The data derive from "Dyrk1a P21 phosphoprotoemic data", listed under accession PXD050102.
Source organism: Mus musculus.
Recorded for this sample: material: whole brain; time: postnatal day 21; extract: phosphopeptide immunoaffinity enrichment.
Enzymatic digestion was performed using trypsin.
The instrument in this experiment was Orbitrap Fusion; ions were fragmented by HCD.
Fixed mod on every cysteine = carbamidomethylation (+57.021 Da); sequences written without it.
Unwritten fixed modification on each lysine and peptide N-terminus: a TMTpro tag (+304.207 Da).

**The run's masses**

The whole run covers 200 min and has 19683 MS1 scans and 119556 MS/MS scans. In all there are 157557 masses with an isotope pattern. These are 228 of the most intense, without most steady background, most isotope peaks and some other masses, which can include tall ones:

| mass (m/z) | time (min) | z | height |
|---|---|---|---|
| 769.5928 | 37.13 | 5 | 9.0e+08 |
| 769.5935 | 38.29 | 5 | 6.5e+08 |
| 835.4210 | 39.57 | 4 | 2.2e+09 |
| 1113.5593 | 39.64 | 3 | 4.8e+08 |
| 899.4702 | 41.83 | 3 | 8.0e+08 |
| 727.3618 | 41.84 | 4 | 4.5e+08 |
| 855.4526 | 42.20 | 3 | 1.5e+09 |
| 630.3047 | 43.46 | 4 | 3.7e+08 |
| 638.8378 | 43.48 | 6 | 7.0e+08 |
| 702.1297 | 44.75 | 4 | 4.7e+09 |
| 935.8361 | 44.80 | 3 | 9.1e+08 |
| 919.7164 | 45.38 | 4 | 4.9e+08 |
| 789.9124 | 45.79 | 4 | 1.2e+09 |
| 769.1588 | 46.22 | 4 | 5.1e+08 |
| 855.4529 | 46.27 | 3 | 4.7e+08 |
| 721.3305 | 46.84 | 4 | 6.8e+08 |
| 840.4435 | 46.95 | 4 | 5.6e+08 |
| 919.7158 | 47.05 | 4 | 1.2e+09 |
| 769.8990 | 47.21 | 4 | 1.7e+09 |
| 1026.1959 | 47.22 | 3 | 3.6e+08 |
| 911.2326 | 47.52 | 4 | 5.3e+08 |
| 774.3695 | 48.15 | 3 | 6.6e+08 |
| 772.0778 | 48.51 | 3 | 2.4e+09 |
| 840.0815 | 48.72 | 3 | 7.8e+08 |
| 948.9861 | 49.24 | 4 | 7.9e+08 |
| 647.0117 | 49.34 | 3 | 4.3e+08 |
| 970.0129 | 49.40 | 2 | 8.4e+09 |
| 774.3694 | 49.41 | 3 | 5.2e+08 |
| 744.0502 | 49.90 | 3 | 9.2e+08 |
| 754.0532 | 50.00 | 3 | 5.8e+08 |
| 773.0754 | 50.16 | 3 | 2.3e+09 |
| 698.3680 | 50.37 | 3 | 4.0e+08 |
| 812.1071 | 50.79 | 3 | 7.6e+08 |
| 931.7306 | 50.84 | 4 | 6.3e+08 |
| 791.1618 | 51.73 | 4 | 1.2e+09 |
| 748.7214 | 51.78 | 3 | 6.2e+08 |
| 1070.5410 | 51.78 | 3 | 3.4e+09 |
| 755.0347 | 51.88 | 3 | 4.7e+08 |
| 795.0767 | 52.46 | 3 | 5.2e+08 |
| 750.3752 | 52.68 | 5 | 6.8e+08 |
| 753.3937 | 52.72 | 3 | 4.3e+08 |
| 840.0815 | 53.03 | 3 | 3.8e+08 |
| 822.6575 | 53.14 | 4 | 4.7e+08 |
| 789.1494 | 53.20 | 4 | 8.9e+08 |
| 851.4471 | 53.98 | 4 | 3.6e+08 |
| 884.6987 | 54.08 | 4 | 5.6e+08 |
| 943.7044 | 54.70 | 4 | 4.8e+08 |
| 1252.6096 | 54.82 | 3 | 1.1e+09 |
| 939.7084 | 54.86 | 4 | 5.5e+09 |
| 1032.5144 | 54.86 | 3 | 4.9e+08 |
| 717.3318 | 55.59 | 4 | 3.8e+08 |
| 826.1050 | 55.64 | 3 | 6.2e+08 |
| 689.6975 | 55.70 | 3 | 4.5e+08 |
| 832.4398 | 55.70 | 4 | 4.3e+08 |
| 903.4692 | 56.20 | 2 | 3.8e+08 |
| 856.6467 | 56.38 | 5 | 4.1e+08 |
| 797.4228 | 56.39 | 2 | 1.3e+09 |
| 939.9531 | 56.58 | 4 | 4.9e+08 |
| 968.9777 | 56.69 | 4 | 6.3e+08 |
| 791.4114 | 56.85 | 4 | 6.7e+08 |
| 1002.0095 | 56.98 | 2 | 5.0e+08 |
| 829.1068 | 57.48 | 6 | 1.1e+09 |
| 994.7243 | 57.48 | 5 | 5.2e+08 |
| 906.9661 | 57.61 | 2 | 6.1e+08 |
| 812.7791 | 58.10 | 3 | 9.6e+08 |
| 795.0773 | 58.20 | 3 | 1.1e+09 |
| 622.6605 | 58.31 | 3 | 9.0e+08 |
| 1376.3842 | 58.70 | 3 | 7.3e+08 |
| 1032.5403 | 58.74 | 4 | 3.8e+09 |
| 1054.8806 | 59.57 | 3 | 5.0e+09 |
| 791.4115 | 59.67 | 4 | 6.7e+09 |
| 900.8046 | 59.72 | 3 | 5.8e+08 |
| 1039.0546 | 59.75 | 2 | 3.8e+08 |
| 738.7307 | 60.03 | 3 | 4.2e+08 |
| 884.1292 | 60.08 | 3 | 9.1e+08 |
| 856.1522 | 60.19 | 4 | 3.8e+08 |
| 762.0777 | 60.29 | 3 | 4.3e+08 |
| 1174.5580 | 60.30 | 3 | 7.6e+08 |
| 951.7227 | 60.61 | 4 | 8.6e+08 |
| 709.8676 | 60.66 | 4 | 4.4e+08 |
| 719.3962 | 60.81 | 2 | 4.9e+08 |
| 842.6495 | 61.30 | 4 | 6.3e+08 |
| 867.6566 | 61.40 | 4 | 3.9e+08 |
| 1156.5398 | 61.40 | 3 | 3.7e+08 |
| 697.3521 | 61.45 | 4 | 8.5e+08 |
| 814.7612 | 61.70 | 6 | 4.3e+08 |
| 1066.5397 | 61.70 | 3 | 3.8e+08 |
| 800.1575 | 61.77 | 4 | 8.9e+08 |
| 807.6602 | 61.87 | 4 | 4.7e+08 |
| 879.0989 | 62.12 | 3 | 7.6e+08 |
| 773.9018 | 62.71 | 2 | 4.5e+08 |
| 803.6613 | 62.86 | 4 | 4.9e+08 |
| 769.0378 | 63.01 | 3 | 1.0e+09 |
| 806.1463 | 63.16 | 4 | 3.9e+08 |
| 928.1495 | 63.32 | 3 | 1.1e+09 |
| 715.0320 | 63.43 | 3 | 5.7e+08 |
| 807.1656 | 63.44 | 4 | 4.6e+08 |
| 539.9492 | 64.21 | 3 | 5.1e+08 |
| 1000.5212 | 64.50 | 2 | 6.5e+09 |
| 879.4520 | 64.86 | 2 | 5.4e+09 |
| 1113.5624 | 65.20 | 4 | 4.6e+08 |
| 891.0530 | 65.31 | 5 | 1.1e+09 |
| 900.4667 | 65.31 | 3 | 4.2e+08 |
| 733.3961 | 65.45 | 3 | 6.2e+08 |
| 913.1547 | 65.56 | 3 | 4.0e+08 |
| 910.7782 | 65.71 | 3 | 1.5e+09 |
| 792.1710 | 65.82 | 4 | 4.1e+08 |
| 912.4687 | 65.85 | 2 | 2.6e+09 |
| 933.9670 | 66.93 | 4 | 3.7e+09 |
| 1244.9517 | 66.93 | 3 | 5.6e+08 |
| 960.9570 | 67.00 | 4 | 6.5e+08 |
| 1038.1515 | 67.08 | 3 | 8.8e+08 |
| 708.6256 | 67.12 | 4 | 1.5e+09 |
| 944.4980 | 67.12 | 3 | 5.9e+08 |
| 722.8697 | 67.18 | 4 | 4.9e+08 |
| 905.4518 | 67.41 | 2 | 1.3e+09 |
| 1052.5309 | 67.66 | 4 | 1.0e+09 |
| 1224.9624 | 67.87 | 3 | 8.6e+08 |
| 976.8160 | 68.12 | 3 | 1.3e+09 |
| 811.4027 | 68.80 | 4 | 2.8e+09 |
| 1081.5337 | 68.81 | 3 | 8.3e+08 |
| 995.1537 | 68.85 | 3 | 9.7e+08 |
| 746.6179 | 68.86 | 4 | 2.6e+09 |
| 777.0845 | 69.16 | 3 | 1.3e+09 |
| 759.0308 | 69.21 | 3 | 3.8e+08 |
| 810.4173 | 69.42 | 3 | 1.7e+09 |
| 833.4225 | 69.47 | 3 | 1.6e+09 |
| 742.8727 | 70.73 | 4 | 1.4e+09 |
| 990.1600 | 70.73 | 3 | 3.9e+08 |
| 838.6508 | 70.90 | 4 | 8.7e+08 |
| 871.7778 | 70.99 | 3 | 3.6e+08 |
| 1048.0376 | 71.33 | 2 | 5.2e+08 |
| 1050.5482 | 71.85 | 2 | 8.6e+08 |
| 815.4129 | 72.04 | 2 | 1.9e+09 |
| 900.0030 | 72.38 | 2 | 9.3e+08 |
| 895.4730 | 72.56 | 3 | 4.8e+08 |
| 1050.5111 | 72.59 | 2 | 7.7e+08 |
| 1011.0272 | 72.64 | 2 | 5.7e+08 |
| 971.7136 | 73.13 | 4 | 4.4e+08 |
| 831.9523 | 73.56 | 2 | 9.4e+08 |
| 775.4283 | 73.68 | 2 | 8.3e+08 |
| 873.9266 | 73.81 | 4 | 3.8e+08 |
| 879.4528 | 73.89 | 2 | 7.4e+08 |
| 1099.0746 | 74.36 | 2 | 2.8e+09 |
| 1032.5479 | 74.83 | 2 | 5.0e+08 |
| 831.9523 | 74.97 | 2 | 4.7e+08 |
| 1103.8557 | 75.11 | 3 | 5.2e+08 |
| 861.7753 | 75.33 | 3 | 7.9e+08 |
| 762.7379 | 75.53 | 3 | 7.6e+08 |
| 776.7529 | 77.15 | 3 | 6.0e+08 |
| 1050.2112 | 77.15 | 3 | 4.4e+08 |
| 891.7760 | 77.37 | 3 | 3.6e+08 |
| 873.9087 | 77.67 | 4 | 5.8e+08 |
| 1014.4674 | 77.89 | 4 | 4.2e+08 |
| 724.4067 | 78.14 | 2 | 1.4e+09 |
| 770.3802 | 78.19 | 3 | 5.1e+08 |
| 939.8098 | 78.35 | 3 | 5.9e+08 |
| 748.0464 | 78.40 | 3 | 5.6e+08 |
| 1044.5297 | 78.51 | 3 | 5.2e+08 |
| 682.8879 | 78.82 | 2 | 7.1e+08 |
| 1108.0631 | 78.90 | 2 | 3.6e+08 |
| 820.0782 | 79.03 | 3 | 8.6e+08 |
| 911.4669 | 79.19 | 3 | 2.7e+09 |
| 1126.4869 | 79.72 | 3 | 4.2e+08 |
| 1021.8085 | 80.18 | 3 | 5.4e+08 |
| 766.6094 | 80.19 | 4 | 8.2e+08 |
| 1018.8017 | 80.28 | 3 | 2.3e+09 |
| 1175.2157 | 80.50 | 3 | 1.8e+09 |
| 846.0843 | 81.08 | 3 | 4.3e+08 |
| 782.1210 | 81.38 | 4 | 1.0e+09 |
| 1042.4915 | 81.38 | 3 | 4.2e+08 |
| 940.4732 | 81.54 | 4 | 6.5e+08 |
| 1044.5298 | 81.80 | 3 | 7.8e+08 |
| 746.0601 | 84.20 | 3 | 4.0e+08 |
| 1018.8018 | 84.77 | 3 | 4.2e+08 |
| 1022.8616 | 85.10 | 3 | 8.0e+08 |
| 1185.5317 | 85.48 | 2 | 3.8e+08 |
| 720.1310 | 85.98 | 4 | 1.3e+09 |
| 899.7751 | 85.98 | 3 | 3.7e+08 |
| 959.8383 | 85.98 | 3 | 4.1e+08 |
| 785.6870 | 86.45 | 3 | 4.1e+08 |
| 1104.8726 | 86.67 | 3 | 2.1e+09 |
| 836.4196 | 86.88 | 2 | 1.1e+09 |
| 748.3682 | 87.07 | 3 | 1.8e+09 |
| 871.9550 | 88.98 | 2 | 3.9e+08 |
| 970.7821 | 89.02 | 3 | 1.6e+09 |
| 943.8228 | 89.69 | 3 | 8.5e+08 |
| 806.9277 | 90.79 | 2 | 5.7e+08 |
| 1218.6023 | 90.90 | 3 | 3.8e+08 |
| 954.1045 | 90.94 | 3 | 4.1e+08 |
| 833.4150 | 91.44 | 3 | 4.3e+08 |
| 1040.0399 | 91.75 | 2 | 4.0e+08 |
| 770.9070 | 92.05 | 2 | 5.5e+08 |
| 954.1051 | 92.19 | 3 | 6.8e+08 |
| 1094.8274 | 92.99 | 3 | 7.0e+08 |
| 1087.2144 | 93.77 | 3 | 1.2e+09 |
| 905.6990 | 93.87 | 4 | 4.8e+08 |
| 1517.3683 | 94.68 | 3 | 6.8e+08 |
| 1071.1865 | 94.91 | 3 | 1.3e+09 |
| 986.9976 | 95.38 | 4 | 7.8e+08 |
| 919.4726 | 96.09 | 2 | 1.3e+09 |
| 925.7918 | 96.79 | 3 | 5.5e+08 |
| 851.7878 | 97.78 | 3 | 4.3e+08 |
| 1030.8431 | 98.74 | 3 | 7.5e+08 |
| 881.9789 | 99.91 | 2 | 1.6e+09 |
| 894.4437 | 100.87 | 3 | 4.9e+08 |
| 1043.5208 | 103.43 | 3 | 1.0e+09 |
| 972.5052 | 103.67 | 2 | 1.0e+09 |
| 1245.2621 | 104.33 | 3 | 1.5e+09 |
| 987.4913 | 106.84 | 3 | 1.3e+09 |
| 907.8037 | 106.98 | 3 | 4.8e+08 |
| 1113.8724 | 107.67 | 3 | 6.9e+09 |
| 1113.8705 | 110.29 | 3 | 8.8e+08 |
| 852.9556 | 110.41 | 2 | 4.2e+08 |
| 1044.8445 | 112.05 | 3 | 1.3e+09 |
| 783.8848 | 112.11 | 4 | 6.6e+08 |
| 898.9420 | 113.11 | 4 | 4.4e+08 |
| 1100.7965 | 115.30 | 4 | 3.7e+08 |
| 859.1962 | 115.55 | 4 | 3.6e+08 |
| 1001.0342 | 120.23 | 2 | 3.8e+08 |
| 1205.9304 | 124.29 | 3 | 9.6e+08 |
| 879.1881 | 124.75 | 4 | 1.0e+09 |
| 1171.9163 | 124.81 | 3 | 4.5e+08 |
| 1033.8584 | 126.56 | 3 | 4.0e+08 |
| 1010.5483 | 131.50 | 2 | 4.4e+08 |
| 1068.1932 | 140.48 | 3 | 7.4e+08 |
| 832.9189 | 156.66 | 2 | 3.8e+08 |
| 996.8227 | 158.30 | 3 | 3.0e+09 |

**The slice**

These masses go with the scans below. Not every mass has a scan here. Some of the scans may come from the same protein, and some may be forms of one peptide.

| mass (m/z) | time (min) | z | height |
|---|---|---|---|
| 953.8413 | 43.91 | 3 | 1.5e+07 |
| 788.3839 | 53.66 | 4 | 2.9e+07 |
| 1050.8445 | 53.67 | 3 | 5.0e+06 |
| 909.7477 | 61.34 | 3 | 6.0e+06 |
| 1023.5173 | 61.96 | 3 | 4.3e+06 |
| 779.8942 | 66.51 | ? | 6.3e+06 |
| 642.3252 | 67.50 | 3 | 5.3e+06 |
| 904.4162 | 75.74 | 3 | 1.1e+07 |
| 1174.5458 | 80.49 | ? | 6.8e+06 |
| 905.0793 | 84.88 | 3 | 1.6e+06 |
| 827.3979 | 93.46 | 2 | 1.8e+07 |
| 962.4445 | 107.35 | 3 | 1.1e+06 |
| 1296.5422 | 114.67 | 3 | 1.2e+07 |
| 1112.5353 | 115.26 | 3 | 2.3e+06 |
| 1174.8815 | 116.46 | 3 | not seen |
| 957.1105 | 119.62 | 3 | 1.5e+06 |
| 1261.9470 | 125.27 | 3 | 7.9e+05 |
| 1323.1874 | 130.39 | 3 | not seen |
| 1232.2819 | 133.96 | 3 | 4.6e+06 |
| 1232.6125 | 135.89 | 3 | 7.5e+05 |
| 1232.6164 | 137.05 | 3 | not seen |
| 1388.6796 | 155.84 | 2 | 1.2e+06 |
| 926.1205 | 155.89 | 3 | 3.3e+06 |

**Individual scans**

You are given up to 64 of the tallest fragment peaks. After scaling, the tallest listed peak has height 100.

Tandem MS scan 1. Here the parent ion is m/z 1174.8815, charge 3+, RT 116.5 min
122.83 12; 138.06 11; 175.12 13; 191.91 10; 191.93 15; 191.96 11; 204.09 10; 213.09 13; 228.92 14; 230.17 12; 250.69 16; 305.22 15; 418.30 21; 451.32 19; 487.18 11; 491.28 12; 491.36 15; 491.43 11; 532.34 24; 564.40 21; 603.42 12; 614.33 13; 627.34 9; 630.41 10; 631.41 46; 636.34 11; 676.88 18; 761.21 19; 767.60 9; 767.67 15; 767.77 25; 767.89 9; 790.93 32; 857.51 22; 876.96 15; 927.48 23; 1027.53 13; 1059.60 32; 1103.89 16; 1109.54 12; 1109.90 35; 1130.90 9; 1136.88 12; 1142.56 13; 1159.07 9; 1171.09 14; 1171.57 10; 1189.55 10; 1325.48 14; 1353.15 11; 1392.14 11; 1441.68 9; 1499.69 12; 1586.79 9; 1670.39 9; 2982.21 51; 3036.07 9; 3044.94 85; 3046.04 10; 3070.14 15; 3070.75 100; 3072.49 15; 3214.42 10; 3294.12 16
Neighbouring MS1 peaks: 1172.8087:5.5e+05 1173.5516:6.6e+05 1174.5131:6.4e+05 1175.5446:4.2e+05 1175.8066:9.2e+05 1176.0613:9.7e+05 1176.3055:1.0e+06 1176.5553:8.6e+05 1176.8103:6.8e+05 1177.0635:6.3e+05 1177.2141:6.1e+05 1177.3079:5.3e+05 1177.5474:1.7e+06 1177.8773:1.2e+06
Interpretation: unidentified

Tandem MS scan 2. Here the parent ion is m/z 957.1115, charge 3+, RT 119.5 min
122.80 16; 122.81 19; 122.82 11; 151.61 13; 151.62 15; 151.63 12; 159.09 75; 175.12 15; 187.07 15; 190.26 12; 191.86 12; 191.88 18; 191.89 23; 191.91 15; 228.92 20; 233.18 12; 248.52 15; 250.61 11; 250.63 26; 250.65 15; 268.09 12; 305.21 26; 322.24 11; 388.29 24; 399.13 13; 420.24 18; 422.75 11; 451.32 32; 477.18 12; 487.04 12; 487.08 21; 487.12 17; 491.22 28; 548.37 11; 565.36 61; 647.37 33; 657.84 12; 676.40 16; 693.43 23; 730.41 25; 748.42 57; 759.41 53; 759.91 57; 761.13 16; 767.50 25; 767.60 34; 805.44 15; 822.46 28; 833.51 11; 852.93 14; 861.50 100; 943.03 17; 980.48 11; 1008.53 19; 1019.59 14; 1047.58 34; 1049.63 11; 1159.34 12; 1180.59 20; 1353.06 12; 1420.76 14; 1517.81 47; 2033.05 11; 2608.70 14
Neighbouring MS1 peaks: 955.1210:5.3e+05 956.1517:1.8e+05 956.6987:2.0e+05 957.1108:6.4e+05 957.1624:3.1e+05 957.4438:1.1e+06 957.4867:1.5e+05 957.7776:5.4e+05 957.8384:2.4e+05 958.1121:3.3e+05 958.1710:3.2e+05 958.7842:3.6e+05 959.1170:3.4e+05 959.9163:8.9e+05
Interpretation: DNLTLWTS[+79.9663]DMQGDGEEQNK 65%; else DNLTLWT[+79.9663]SDMQGDGEEQNK 35%
Source protein: 14-3-3 protein epsilon (Ywhae, P62259)
Explained peaks (top candidate): y1 +K at 451.32 | y2 +N at 565.36 | y3 +Q at 693.43 | y4 +E at 822.46 | y6 +GE at 1008.53 | y8 +GD at 1180.59 | b1 +D at 420.24 | b3 +NL at 647.37 | b4 +T at 748.42 | b5 +L at 861.50 | b6 +W at 1047.58 | y3-17 at 676.40 | y4-17 at 805.44 | b4-18 at 730.41 | a5 at 833.51 | a6 at 1019.59 | imm(W) at 159.09 | whole tag at 305.21

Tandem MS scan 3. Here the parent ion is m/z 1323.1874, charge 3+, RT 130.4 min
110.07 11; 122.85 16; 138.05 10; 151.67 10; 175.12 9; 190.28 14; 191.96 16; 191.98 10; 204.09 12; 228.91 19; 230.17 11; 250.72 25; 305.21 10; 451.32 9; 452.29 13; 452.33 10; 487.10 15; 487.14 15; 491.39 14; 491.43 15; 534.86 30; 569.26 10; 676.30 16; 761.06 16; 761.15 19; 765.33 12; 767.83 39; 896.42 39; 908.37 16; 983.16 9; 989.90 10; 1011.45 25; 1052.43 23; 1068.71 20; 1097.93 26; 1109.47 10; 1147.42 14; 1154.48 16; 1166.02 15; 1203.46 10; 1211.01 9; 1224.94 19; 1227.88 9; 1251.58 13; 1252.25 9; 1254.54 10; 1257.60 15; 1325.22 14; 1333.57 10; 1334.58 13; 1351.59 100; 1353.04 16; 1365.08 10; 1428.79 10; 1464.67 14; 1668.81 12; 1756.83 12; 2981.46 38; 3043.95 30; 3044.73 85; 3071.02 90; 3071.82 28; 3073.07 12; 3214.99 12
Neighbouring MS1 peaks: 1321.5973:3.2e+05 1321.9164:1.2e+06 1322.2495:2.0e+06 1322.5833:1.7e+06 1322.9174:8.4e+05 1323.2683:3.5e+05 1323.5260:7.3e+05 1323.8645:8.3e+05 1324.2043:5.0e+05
Interpretation: FYYS[+79.9663]EEDHGDGCS[+79.9663]YTDLLPQDDGGGGGYSSVR 35%; else FYYS[+79.9663]EEDHGDGCSYT[+79.9663]DLLPQDDGGGGGYSSVR 20%; else FYYS[+79.9663]EEDHGDGCSY[+79.9663]TDLLPQDDGGGGGYSSVR 15%; else FYY[+79.9663]S[+79.9663]EEDHGDGCSYTDLLPQDDGGGGGYSSVR 10%
Source protein: Potassium voltage-gated channel subfamily A member 4 (Kcna4, Q61423), if the peptide is right
Explained peaks (top candidate): y1 +R at 175.12 | y10 at 896.42 | y11 +D at 1011.45 | y13 +QD at 1254.54 | y14 +P at 1351.59 | y14^2+ at 676.30 | y15 +L at 1464.67 | b1 +F at 452.29 | y14-18 at 1333.57 | b10-98^2+ at 765.33 | b17-98^2+ at 1203.46 | imm(H) at 110.07 | whole tag at 305.21 | y14-18 isotope at 1334.58

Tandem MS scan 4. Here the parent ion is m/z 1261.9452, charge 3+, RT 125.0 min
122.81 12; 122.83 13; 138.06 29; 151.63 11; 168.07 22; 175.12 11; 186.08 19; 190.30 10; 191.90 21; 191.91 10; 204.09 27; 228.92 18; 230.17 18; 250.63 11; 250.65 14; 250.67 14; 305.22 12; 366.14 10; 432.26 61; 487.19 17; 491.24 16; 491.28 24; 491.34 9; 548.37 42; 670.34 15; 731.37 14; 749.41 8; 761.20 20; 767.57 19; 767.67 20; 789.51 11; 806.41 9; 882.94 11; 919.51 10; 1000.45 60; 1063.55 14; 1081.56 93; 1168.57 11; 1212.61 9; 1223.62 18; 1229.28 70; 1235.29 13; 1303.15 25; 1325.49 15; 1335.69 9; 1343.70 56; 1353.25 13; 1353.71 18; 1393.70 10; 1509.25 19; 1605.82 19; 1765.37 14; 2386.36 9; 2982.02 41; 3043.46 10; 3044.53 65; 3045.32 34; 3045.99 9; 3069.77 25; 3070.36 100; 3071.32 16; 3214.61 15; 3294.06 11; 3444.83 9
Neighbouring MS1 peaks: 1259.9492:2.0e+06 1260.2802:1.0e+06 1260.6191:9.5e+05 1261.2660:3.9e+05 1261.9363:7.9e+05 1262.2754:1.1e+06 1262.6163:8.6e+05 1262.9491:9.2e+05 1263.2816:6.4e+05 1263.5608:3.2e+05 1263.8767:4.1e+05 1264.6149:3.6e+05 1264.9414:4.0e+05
Interpretation: YSDGGTDPALTRPEMPTLESLS[+79.9663]PPGVPSDGISR 85%; else YSDGGTDPALTRPEMPTLES[+79.9663]LSPPGVPSDGISR 5%
Source protein: NUAK family SNF1-like kinase 1 (Nuak1, Q641K5)
Explained peaks (top candidate): y1 +R at 175.12 | y4 +GIS at 432.26 | y7 +PSD at 731.37 | y11 at 1081.56 | b3 +YSD at 670.34 | b7 at 1000.45 | b14^2+ at 882.94 | b19^2+ at 1168.57 | y11-18 at 1063.55 | y26-98^2+ at 1343.70 | b22-98^2+ at 1303.15 | prec-98^3+ at 1229.28 | whole tag at 305.22

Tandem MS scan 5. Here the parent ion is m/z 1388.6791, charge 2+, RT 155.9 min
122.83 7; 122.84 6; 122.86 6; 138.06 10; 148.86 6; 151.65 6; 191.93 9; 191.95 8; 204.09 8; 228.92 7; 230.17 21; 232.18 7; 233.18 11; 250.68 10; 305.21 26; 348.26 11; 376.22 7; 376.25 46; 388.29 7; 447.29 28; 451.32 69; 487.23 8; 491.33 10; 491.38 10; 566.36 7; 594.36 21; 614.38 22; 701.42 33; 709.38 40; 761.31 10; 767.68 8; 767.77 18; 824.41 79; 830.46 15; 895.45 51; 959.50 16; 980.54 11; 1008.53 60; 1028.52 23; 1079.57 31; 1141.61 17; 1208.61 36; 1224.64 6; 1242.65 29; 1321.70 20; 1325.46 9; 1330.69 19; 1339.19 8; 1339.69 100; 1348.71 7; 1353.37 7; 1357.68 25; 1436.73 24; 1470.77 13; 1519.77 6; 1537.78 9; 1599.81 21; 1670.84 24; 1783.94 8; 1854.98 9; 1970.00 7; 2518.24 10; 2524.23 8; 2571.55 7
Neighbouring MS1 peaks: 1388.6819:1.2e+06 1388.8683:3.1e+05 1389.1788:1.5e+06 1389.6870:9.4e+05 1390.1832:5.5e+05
Interpretation: AAFDDAIAELDTLS[+79.9663]EESYK 99%
Source protein: 14-3-3 protein epsilon (Ywhae, P62259)
Explained peaks: y1 +K at 451.32 | y2 +Y at 614.38 | y3 +S at 701.42 | y4 +E at 830.46 | y5 +E at 959.50 | b1 +A at 376.25 | b2 +A at 447.29 | b3 +F at 594.36 | b4 +D at 709.38 | b5 +D at 824.41 | b6 +A at 895.45 | b7 +I at 1008.53 | b8 +A at 1079.57 | b9 +E at 1208.61 | b10 +L at 1321.70 | b11 +D at 1436.73 | b12 +T at 1537.78 | y6-98 at 1028.52 | y7-98 at 1141.61 | y8-98 at 1242.65 | y9-98 at 1357.68 | y10-98 at 1470.77 | y11-98 at 1599.81 | y12-98 at 1670.84 | y13-98 at 1783.94 | y14-98 at 1854.98 | y15-98 at 1970.00 | b12-18 at 1519.77 | a1 at 348.26 | a3 at 566.36 | a7 at 980.54 | prec-98^2+ at 1339.69 | whole tag at 305.21

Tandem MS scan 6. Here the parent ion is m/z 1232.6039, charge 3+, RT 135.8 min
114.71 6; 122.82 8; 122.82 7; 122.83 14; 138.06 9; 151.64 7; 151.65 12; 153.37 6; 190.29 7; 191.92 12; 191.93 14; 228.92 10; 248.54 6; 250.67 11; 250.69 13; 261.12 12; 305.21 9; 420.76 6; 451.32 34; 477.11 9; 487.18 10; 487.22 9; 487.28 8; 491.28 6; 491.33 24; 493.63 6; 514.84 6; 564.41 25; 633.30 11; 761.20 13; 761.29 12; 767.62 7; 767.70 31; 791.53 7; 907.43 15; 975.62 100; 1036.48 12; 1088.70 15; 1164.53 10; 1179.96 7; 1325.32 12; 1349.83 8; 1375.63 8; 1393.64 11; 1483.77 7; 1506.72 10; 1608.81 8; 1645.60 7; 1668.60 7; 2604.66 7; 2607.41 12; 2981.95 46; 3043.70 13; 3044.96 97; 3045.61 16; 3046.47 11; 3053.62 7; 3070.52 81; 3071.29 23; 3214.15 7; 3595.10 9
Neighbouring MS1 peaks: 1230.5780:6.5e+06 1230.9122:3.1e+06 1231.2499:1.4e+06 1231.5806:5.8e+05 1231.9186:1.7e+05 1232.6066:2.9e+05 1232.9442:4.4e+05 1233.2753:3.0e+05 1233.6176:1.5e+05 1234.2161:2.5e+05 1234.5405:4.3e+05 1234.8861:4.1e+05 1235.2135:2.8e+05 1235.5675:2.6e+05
Interpretation: ETENEEQTQLTQNAVSCPY[+79.9663]LPSNLLK selected as M+1 35%; else ETENEEQTQLTQNAVS[+79.9663]CPYLPSNLLK selected as M+1 30%; else ETENEEQTQLT[+79.9663]QNAVSCPYLPSNLLK selected as M+1 10%; else ETENEEQTQLT[+79.9663]QN[+0.9840]AVSCPYLPSNLLK 10%
Source protein: Potassium voltage-gated channel subfamily A member 4 (Kcna4, Q61423)
Explained peaks (top candidate): y1 +K at 451.32 | y2 +L at 564.41 | y4 +NL at 791.53 | y6 +PS at 975.62 | y7 +L at 1088.70 | b5 at 907.43 | b6 +E at 1036.48 | b7 +Q at 1164.53 | b9 +TQ at 1393.64 | b10 +L at 1506.72 | b9-18 at 1375.63 | whole tag at 305.21

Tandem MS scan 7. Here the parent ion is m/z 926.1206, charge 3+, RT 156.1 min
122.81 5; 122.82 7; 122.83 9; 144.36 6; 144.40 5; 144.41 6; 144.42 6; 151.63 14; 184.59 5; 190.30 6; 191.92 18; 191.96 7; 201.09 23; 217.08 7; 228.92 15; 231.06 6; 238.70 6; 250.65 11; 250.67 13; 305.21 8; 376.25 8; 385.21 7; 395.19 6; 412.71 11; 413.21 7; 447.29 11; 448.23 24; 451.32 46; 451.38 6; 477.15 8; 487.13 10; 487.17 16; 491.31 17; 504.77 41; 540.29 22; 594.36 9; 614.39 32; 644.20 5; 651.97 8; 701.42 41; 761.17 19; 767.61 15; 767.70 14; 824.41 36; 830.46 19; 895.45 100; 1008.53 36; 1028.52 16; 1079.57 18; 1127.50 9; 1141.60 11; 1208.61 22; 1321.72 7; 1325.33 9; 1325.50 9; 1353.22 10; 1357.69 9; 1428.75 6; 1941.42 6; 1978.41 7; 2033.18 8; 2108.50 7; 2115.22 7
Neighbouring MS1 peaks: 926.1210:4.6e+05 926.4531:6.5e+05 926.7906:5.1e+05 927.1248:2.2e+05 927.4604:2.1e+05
Same neutral mass as scan 5, in a different charge state and at about the same time. The peaks in common include that scan's b6, b7, b8, b9, y1, y2, y3 and y4.
Interpretation: AAFDDAIAELDTLS[+79.9663]EESYK 98%
Source protein: 14-3-3 protein epsilon (Ywhae, P62259)
Explained peaks: y1 +K at 451.32 | y2 +Y at 614.39 | y3 +S at 701.42 | y4 +E at 830.46 | b1 +A at 376.25 | b2 +A at 447.29 | b3 +F at 594.36 | b5 +DD at 824.41 | b6 +A at 895.45 | b7 +I at 1008.53 | b8 +A at 1079.57 | b9 +E at 1208.61 | y6-98 at 1028.52 | y7-98 at 1141.60 | y9-98 at 1357.69 | internal AE at 201.09 | internal DT at 217.08 | internal DD at 231.06 | internal AIAE at 385.21 | whole tag at 305.21

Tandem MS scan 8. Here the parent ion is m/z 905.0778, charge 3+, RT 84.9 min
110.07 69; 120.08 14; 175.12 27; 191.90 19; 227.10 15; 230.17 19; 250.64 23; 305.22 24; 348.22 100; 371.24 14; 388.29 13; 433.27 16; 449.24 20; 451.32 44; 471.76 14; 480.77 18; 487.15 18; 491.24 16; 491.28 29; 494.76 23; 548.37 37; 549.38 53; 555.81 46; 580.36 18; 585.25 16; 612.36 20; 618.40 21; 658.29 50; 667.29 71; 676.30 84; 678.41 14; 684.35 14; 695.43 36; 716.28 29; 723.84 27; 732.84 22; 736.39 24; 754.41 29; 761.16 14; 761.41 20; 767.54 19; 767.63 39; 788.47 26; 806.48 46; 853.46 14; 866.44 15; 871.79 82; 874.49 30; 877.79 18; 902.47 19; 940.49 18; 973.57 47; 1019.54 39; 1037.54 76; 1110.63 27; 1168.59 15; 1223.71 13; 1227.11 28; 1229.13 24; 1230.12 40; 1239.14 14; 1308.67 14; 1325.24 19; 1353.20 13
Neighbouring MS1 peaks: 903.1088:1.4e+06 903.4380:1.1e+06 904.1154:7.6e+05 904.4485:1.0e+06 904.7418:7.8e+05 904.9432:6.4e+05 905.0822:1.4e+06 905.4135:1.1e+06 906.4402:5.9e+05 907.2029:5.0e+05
Interpretation: QSSFPHCS[+79.9663]DLMPSGSEEK selected as M+2 80%; else QSS[+79.9663]FPHCSDLMPSGSEEK selected as M+2 10%; else QS[+79.9663]SFPHCSDLMPSGSEEK selected as M+2 5%
Source protein: Potassium voltage-gated channel subfamily A member 4 (Kcna4, Q61423)
Explained peaks (top candidate): y1 +K at 451.32 | y2 +E at 580.36 | y5 +GSE at 853.46 | y6 +S at 940.49 | y7 +P at 1037.54 | y8 +M at 1168.59 | b1 +Q at 433.27 | b4 +SSF at 754.41 | b6^2+ +PH at 494.76 | y7-18 at 1019.54 | b4-18 at 736.39 | imm(H) at 110.07 | imm(F) at 120.08 | whole tag at 305.22

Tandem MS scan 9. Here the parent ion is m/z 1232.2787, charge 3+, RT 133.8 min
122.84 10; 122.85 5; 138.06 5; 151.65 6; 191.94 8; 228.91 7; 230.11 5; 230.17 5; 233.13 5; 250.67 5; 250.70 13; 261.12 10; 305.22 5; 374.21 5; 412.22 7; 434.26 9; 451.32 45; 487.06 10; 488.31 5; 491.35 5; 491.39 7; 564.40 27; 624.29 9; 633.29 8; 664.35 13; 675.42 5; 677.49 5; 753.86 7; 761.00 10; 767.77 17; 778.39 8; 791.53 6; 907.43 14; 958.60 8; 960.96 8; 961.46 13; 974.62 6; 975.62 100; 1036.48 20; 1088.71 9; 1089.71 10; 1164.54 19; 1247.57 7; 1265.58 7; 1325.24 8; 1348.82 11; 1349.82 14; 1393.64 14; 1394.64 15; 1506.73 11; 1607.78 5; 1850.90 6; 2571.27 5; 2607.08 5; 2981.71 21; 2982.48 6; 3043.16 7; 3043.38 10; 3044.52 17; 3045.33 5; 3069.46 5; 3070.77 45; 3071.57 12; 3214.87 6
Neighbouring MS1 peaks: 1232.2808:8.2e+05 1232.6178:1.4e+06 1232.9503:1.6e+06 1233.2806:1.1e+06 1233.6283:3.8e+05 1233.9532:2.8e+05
Interpretation: ETENEEQTQLTQNAVS[+79.9663]CPYLPSNLLK 95%
Source protein: Potassium voltage-gated channel subfamily A member 4 (Kcna4, Q61423)
Explained peaks: y1 +K at 451.32 | y2 +L at 564.40 | y3 +L at 677.49 | y4 +N at 791.53 | y6 +PS at 975.62 | y6^2+ at 488.31 | y7 +L at 1088.71 | y9 +PY at 1348.82 | b1 +E at 434.26 | b3 +TE at 664.35 | b4 +N at 778.39 | b5 +E at 907.43 | b6 +E at 1036.48 | b7 +Q at 1164.54 | b8 +T at 1265.58 | b9 +Q at 1393.64 | b10 +L at 1506.73 | b11 +T at 1607.78 | y6-17 at 958.60 | b8-18 at 1247.57 | internal QT at 230.11 | internal PY-28 at 233.13 | internal PY at 261.12 | internal PYL at 374.21 | internal LPSN at 412.22 | whole tag at 305.22 | y7 isotope at 1089.71 | y9 isotope at 1349.82 | b9 isotope at 1394.64

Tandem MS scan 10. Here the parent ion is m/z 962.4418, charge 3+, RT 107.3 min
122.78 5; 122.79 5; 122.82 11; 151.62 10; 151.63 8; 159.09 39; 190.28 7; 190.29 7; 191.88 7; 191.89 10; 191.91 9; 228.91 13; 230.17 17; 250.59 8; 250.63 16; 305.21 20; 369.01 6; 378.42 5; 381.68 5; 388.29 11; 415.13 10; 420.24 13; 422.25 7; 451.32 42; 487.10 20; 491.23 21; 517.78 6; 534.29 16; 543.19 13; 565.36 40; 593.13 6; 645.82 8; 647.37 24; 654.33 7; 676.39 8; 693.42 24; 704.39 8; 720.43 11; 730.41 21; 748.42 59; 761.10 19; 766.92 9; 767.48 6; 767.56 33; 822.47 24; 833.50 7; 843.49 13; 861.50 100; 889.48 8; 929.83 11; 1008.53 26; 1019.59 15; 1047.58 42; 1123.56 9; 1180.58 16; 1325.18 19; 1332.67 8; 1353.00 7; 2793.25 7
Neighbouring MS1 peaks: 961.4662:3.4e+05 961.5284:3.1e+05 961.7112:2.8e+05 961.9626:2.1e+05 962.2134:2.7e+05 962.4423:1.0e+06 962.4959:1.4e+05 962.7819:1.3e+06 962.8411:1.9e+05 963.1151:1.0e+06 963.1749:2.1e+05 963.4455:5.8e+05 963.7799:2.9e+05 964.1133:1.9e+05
Interpretation: DNLTLWTS[+79.9663]DM[+15.9949]QGDGEEQNK 80%; else DNLTLWT[+79.9663]SDM[+15.9949]QGDGEEQNK 20%
Source protein: 14-3-3 protein epsilon (Ywhae, P62259)
Explained peaks (top candidate): y1 +K at 451.32 | y2 +N at 565.36 | y3 +Q at 693.42 | y4 +E at 822.47 | y6 +GE at 1008.53 | y7 +D at 1123.56 | y8 +G at 1180.58 | b1 +D at 420.24 | b2 +N at 534.29 | b3 +L at 647.37 | b4 +T at 748.42 | b5 +L at 861.50 | b6 +W at 1047.58 | y3-17 at 676.39 | y9-18^2+ at 645.82 | b4-18 at 730.41 | b5-18 at 843.49 | b9-98 at 1332.67 | a4 at 720.43 | a5 at 833.50 | a6 at 1019.59 | imm(W) at 159.09 | whole tag at 305.21

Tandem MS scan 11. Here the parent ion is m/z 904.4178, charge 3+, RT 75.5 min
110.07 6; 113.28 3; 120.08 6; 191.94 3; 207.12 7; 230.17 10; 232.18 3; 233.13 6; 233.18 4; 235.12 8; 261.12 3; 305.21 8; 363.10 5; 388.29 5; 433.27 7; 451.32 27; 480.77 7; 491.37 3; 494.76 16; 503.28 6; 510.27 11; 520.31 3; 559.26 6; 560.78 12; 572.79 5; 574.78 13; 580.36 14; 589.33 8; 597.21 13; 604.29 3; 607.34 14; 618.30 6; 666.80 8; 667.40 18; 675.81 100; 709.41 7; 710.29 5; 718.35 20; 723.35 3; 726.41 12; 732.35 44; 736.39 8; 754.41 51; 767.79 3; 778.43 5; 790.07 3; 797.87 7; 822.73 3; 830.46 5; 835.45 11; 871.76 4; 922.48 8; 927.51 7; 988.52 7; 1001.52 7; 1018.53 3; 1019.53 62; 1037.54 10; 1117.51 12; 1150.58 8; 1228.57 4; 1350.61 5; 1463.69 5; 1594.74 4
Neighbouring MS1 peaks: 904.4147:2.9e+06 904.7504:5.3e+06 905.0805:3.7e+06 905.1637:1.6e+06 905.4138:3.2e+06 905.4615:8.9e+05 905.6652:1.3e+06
Interpretation: QSSFPHCSDLMPSGS[+79.9663]EEK 90%; else QSSFPHCSDLMPS[+79.9663]GSEEK 5%
Source protein: Potassium voltage-gated channel subfamily A member 4 (Kcna4, Q61423)
Explained peaks (top candidate): y1 +K at 451.32 | y2 +E at 580.36 | y3 +E at 709.41 | y7 at 1117.51 | y7^2+ at 559.26 | b1 +Q at 433.27 | b2 +S at 520.31 | b3 +S at 607.34 | b4 +F at 754.41 | b6 +PH at 988.52 | b6^2+ at 494.76 | b7^2+ +C at 574.78 | b8^2+ +S at 618.30 | b9 +D at 1350.61 | b9^2+ at 675.81 | b10 +L at 1463.69 | b10^2+ at 732.35 | b11 +M at 1594.74 | b11^2+ at 797.87 | y4-98 at 778.43 | y5-98 at 835.45 | y6-98 at 922.48 | y7-98 at 1019.53 | y7-98^2+ at 510.27 | y8-98 at 1150.58 | b2-17 at 503.28 | b3-18 at 589.33 | b4-18 at 736.39 | b9-18^2+ at 666.80 | b10-18^2+ at 723.35 | a4 at 726.41 | prec-98^3+ at 871.76 | internal PH-28 at 207.12 | internal PH at 235.12 | internal CSD at 363.10 | internal PHCSD at 597.21 | internal PHCSDL at 710.29 | imm(H) at 110.07 | imm(F) at 120.08 | whole tag at 305.21

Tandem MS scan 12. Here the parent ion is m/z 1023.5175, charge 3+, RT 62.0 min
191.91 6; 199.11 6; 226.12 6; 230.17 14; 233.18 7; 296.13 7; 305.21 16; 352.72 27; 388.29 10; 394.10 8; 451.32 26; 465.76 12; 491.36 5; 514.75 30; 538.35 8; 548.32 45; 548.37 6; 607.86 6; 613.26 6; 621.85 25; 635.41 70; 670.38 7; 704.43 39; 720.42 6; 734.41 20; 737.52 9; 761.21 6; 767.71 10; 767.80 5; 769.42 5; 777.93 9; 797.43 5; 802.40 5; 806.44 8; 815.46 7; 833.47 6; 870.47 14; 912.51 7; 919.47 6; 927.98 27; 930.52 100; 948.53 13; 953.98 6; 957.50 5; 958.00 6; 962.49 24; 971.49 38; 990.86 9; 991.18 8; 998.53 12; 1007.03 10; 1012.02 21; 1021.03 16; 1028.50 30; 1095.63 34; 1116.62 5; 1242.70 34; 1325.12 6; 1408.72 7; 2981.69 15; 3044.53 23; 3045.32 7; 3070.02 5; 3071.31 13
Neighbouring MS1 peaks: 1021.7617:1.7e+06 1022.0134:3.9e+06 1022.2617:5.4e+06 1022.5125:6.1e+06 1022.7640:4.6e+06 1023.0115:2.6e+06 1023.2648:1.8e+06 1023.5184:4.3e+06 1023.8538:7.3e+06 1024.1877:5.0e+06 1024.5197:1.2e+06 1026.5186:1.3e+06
Interpretation: KENDFPQSGQDSVPES[+79.9663]PSK 99%
Source protein: NUAK family SNF1-like kinase 1 (Nuak1, Q641K5)
Explained peaks: y1 +K at 451.32 | y2 +S at 538.35 | y3 +P at 635.41 | y4 +S[+79.9663] at 802.40 | y6 +PE at 1028.50 | y6^2+ at 514.75 | b1 +K at 737.52 | b4 +END at 1095.63 | b4^2+ at 548.32 | b5 +F at 1242.70 | b5^2+ at 621.85 | b6^2+ +P at 670.38 | b7^2+ +Q at 734.41 | b8^2+ +S at 777.93 | b9^2+ +G at 806.44 | b10^2+ +Q at 870.47 | b11^2+ +D at 927.98 | b12^2+ +S at 971.49 | b13^2+ +V at 1021.03 | y4-98 at 704.43 | y4-98^2+ at 352.72 | y5-98 at 833.47 | y6-98 at 930.52 | y6-98^2+ at 465.76 | y8-98 at 1116.62 | b9-18^2+ at 797.43 | b11-17^2+ at 919.47 | b12-18^2+ at 962.49 | b13-18^2+ at 1012.02 | prec-98^3+ at 990.86 | internal PQ at 226.12 | internal PES[+79.9663] at 394.10 | internal PQSGQD at 613.26 | whole tag at 305.21

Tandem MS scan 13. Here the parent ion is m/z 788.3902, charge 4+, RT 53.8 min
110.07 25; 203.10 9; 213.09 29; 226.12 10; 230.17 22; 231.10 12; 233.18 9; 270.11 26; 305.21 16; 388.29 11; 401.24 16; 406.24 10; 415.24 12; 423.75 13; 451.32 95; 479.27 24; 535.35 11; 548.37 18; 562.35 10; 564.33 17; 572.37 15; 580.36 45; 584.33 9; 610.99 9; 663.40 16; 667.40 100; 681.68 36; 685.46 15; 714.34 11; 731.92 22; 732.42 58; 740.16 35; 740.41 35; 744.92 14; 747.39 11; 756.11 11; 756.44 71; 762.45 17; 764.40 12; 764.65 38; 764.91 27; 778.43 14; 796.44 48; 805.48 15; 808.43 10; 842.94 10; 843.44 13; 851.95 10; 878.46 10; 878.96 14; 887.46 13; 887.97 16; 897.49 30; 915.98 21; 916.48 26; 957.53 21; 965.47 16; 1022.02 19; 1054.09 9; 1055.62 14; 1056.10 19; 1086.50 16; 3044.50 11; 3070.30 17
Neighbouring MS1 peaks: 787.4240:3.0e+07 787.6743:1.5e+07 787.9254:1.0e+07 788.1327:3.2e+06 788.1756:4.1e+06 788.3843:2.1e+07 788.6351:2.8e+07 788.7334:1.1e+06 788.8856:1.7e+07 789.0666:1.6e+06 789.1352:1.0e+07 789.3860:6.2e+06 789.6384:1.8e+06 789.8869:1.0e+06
Interpretation: SATVS[+79.9663]PQPSHHSLSAGPDLTESEK 90%
Source protein: C-Cbl associated protein (Sorbs1, A0A1L7NR63)
Explained peaks: y1 +K at 451.32 | y2 +E at 580.36 | y3 +S at 667.40 | y4 +E at 796.44 | y5 +T at 897.49 | y14^2+ at 887.97 | b3 +SAT at 564.33 | b4 +V at 663.40 | b18^3+ at 714.34 | y2-18 at 562.35 | y4-18 at 778.43 | y14-18^2+ at 878.96 | b5-98 at 732.42 | b7-98 at 957.53 | b13-98^2+ at 808.43 | b14-98^2+ at 851.95 | b15-98^2+ at 887.46 | b16-98^2+ at 915.98 | b18-98^2+ at 1022.02 | internal TE-28 at 203.10 | internal PD at 213.09 | internal PQ at 226.12 | internal TE at 231.10 | internal GPD at 270.11 | imm(H) at 110.07 | whole tag at 305.21 | b16-98^2+ isotope at 916.48

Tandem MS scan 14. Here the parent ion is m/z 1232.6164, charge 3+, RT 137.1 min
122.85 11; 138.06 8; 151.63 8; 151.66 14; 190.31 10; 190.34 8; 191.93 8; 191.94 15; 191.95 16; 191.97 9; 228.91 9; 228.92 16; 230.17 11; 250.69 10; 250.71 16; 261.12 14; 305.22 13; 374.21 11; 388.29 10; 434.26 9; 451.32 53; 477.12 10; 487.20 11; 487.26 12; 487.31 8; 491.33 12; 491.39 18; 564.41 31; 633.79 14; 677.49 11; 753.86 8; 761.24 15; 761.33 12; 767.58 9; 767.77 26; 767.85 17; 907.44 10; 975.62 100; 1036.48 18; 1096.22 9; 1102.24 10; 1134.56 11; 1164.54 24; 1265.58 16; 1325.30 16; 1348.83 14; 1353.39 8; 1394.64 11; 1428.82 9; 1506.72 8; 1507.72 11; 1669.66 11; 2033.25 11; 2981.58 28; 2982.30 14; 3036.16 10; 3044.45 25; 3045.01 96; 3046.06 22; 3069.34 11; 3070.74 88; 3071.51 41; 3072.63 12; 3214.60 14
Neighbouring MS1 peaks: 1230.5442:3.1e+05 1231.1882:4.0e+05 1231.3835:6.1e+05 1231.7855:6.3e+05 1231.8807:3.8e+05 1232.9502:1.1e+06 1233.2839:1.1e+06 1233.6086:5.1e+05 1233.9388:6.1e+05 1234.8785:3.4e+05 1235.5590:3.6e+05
Interpretation: ETENEEQTQLTQNAVS[+79.9663]CPYLPSNLLK selected as M+1 65%; else ETENEEQTQLT[+79.9663]QNAVSCPYLPSNLLK selected as M+1 15%
Source protein: Potassium voltage-gated channel subfamily A member 4 (Kcna4, Q61423)
Explained peaks (top candidate): y1 +K at 451.32 | y2 +L at 564.41 | y3 +L at 677.49 | y6 +PSN at 975.62 | y9 +PYL at 1348.83 | b1 +E at 434.26 | b5 at 907.44 | b6 +E at 1036.48 | b7 +Q at 1164.54 | b8 +T at 1265.58 | b10 +QL at 1506.72 | y23-17^2+ at 1507.72 | internal PYL at 374.21 | whole tag at 305.22

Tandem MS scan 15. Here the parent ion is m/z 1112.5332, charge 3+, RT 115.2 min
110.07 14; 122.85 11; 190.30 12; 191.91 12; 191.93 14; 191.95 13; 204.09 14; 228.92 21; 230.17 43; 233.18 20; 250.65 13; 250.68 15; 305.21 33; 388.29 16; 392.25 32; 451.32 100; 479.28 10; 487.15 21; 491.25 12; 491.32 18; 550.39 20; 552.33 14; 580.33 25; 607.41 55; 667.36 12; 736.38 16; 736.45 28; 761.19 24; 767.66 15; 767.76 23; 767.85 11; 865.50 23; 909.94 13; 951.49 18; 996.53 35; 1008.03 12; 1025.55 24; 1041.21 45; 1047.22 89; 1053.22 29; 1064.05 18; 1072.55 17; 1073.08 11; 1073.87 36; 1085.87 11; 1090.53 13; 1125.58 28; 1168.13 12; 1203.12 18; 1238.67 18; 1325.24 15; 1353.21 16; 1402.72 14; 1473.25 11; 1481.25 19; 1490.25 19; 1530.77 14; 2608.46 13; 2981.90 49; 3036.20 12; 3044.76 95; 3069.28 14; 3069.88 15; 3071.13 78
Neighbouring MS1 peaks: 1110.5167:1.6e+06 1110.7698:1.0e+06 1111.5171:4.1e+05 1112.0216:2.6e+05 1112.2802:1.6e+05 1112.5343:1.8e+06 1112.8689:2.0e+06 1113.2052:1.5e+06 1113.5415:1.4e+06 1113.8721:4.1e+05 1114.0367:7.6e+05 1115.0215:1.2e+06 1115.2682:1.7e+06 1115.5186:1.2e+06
Interpretation: SSTSS[+79.9663]S[+79.9663]LGDKSEYLEMEEGVK 90%; else SSTS[+79.9663]SS[+79.9663]LGDKSEYLEMEEGVK 5%
Source protein: Potassium voltage-gated channel subfamily A member 4 (Kcna4, Q61423)
Explained peaks (top candidate): y1 +K at 451.32 | y2 +V at 550.39 | y3 +G at 607.41 | y4 +E at 736.45 | y5 +E at 865.50 | y6 +M at 996.53 | y7 +E at 1125.58 | y8 +L at 1238.67 | y10 +EY at 1530.77 | y12^2+ +KS at 1025.55 | y15^2+ +LGD at 1168.13 | b1 +S at 392.25 | b2 +S at 479.28 | b3 +T at 580.33 | b4 +S at 667.36 | b5-98 at 736.38 | a3 at 552.33 | whole tag at 305.21

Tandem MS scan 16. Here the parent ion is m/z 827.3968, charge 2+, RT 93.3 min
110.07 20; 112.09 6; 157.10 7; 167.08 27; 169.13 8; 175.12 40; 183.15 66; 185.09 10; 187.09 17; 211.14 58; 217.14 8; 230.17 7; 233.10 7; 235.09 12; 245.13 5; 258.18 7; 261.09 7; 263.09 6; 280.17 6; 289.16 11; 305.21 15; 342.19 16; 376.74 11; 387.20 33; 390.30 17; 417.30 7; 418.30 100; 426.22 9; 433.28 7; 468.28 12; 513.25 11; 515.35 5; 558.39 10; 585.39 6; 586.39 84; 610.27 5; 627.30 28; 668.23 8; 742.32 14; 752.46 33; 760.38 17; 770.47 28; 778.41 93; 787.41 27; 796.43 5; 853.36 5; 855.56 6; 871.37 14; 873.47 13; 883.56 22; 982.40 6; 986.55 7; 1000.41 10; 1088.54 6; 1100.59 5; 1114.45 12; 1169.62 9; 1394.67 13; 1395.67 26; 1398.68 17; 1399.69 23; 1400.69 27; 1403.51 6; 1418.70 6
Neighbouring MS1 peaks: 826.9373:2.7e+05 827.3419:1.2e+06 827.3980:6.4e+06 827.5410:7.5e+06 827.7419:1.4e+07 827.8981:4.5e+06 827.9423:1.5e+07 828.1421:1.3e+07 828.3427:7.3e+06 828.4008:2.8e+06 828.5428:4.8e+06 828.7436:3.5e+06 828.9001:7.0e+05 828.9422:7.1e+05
Interpretation: YYEILNS[+79.9663]PDR 99%
Source protein: 14-3-3 protein epsilon (Ywhae, P62259)
Explained peaks: y1 +R at 175.12 | y3 +PD at 387.20 | b1 +Y at 468.28 | b3 +YE at 760.38 | b4 +I at 873.47 | b5 +L at 986.55 | b6 +N at 1100.59 | y7-98 at 796.43 | y9-98 at 1088.54 | b7-98 at 1169.62 | prec-98^2+ at 778.41 | imm(R-17) at 112.09 | whole tag at 305.21

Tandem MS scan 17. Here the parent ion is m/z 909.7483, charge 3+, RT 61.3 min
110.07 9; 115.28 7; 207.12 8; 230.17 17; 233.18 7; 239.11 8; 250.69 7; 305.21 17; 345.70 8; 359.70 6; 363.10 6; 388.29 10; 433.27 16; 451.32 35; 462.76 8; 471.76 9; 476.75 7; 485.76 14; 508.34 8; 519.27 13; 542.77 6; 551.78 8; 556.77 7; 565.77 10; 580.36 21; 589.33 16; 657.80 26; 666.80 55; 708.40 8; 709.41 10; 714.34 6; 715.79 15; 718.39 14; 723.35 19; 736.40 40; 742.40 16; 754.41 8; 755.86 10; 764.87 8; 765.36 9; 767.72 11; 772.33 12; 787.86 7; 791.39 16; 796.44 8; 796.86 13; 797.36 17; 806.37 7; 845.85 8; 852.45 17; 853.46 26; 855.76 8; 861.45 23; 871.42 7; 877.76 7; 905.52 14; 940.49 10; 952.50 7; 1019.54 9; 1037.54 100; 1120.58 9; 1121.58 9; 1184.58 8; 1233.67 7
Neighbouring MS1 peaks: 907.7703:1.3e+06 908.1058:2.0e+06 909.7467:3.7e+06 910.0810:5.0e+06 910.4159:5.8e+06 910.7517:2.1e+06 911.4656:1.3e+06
Relative to scan 11, this peptide measures about 15.99 Da heavier. The peaks in common include that scan's b1, y1, y2 and y3.
Interpretation: QSS[+79.9663]FPHCSDLM[+15.9949]PSGSEEK 65%; else QS[+79.9663]SFPHCSDLM[+15.9949]PSGSEEK 30%
Source protein: Potassium voltage-gated channel subfamily A member 4 (Kcna4, Q61423)
Explained peaks (top candidate): y1 +K at 451.32 | y2 +E at 580.36 | y3 +E at 709.41 | y4 +S at 796.44 | y5 +G at 853.46 | y6 +S at 940.49 | y7 +P at 1037.54 | y7^2+ at 519.27 | y8 +M[+15.9949] at 1184.58 | b1 +Q at 433.27 | b9^2+ at 715.79 | b10^2+ +L at 772.33 | b11^2+ +M[+15.9949] at 845.85 | y7-18 at 1019.54 | y8-64 at 1120.58 | y9-64 at 1233.67 | b3-98 at 589.33 | b4-98 at 736.40 | b6-98^2+ at 485.76 | b7-98^2+ at 565.77 | b9-98^2+ at 666.80 | b10-98^2+ at 723.35 | b11-98^2+ at 796.86 | internal CSD at 363.10 | imm(H) at 110.07 | whole tag at 305.21 | b11-98^2+ isotope at 797.36 | y8-64 isotope at 1121.58

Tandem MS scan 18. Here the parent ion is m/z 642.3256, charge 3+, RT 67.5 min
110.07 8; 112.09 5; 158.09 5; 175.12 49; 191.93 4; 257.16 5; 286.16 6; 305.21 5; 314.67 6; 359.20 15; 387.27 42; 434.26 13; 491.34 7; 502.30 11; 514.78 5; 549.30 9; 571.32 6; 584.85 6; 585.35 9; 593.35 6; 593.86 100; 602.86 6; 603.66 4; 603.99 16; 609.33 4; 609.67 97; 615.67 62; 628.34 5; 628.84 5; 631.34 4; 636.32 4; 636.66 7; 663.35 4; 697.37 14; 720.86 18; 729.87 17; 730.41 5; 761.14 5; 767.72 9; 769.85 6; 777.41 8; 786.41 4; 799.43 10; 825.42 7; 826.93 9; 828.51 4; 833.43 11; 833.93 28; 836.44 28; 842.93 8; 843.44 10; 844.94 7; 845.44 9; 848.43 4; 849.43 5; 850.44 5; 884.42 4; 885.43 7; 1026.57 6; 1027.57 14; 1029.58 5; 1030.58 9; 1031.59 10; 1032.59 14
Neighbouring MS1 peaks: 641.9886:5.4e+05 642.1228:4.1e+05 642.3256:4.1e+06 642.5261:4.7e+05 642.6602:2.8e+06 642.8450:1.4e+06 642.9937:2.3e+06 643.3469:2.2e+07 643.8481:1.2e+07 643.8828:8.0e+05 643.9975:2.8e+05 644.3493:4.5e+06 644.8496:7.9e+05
Interpretation: EHGPFRS[+79.9663]VEDLVR 99%
Source protein: Endonuclease/exonuclease/phosphatase family domain-containing protein 1 (Eepd1, Q3TGW2)
Explained peaks: y1 +R at 175.12 | y3 +LV at 387.27 | y4 +D at 502.30 | y5 +E at 631.34 | y6 +V at 730.41 | b1 +E at 434.26 | b2 +H at 571.32 | b2^2+ at 286.16 | b3 +G at 628.34 | b3^2+ at 314.67 | b6^2+ +PFR at 514.78 | b10^2+ at 769.85 | y1-17 at 158.09 | y2-17 at 257.16 | y7-98 at 799.43 | y11-98^2+ at 628.84 | y12-98^2+ at 697.37 | b7-98^2+ at 549.30 | b9-98^2+ at 663.35 | b10-98^2+ at 720.86 | b11-98^2+ at 777.41 | prec-98^3+ at 609.67 | prec-18^3+ at 636.32 | imm(H) at 110.07 | imm(R-17) at 112.09 | whole tag at 305.21 | prec-18^3+ isotope at 636.66

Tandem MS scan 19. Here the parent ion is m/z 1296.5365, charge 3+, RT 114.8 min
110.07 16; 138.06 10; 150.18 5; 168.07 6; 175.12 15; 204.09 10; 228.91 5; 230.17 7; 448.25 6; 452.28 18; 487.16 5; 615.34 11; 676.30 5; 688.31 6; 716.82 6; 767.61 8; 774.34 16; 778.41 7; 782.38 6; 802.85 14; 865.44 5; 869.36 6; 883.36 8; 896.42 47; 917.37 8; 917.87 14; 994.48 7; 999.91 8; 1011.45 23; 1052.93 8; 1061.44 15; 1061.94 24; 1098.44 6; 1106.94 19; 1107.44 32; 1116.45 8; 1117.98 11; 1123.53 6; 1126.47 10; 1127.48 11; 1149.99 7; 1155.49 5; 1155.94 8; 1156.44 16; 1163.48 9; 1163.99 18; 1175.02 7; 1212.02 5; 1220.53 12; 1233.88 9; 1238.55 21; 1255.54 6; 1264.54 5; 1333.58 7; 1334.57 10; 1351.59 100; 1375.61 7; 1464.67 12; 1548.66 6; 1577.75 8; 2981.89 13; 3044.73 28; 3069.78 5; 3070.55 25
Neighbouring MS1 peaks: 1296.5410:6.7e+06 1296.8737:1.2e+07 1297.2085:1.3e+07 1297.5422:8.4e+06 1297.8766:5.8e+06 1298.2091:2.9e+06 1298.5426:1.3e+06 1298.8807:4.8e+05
Interpretation: FYYSEEDHGDGCS[+79.9663]YTDLLPQDDGGGGGYSSVR 95%
Source protein: Potassium voltage-gated channel subfamily A member 4 (Kcna4, Q61423)
Explained peaks: y1 +R at 175.12 | y4 +SSV at 448.25 | y8 at 782.38 | y10 +GG at 896.42 | y11 +D at 1011.45 | y12 +D at 1126.47 | y14 +PQ at 1351.59 | y14^2+ at 676.30 | y15 +L at 1464.67 | y16 +L at 1577.75 | b1 +F at 452.28 | b2 +Y at 615.34 | b3 +Y at 778.41 | b4 +S at 865.44 | b5 +E at 994.48 | b6 +E at 1123.53 | b7 +D at 1238.55 | b8 +H at 1375.61 | b8^2+ at 688.31 | b9^2+ +G at 716.82 | b10^2+ +D at 774.34 | b11^2+ +G at 802.85 | y14-18 at 1333.58 | y14-17 at 1334.57 | b13-98^2+ at 917.37 | b16-98^2+ at 1106.94 | b17-98^2+ at 1163.48 | imm(H) at 110.07 | b13-98^2+ isotope at 917.87 | b16-98^2+ isotope at 1107.44 | y12 isotope at 1127.48 | b17-98^2+ isotope at 1163.99

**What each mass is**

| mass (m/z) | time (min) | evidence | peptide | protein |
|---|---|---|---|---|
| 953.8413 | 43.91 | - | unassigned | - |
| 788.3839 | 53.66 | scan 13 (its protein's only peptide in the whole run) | SATVS[+79.9663]PQPSHHSLSAGPDLTESEK | Sorbs1 (rests on one peptide) |
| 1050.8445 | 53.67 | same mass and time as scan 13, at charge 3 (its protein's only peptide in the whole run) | SATVS[+79.9663]PQPSHHSLSAGPDLTESEK | Sorbs1 (rests on one peptide) |
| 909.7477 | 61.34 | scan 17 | QSS[+79.9663]FPHCSDLM[+15.9949]PSGSEEK (site uncertain) | Kcna4 |
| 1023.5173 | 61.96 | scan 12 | KENDFPQSGQDSVPES[+79.9663]PSK | Nuak1 |
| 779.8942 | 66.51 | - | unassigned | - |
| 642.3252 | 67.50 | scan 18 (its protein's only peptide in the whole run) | EHGPFRS[+79.9663]VEDLVR | Eepd1 (rests on one peptide) |
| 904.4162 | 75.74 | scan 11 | QSSFPHCSDLMPSGS[+79.9663]EEK (site uncertain) | Kcna4 |
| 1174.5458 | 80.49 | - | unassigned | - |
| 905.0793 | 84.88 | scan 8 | QSSFPHCS[+79.9663]DLMPSGSEEK selected as M+2 (site uncertain) | Kcna4 |
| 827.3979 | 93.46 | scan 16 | YYEILNS[+79.9663]PDR | Ywhae |
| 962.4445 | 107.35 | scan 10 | DNLTLWTS[+79.9663]DM[+15.9949]QGDGEEQNK (site uncertain) | Ywhae |
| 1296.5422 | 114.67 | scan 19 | FYYSEEDHGDGCS[+79.9663]YTDLLPQDDGGGGGYSSVR | Kcna4 |
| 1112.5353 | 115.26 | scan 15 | SSTSS[+79.9663]S[+79.9663]LGDKSEYLEMEEGVK (site uncertain) | Kcna4 |
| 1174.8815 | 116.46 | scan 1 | unassigned | - |
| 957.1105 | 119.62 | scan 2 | DNLTLWTS[+79.9663]DMQGDGEEQNK (site uncertain) | Ywhae |
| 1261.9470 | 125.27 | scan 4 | YSDGGTDPALTRPEMPTLESLS[+79.9663]PPGVPSDGISR (site uncertain) | Nuak1 |
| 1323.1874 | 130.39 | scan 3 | FYYS[+79.9663]EEDHGDGCS[+79.9663]YTDLLPQDDGGGGGYSSVR (only a guess) | Kcna4, if the peptide is right |
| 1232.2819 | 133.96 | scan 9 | ETENEEQTQLTQNAVS[+79.9663]CPYLPSNLLK | Kcna4 |
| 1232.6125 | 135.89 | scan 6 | ETENEEQTQLTQNAVSCPY[+79.9663]LPSNLLK selected as M+1 (modification uncertain) | Kcna4 |
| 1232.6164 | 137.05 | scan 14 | ETENEEQTQLTQNAVS[+79.9663]CPYLPSNLLK selected as M+1 (site uncertain) | Kcna4 |
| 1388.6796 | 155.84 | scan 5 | AAFDDAIAELDTLS[+79.9663]EESYK | Ywhae |
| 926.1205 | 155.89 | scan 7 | AAFDDAIAELDTLS[+79.9663]EESYK | Ywhae |

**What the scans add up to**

- Scans 2, 5, 7, 10 and 16: 3 peptides of 14-3-3 protein epsilon (Ywhae, P62259). These scans cover residues 181-190, 197-215 and 226-244 of its 255 residues.
- Scans 4 and 12: 2 peptides of NUAK family SNF1-like kinase 1 (Nuak1, Q641K5). These scans cover residues 374-392 and 532-564 of its 658 residues.
- Scans 6, 8, 9, 11, 14, 15, 17 and 19: 4 peptides of Potassium voltage-gated channel subfamily A member 4 (Kcna4, Q61423). These scans cover residues 99-116, 140-171, 571-596 and 600-620 of its 654 residues. Scan 3 may belong here too.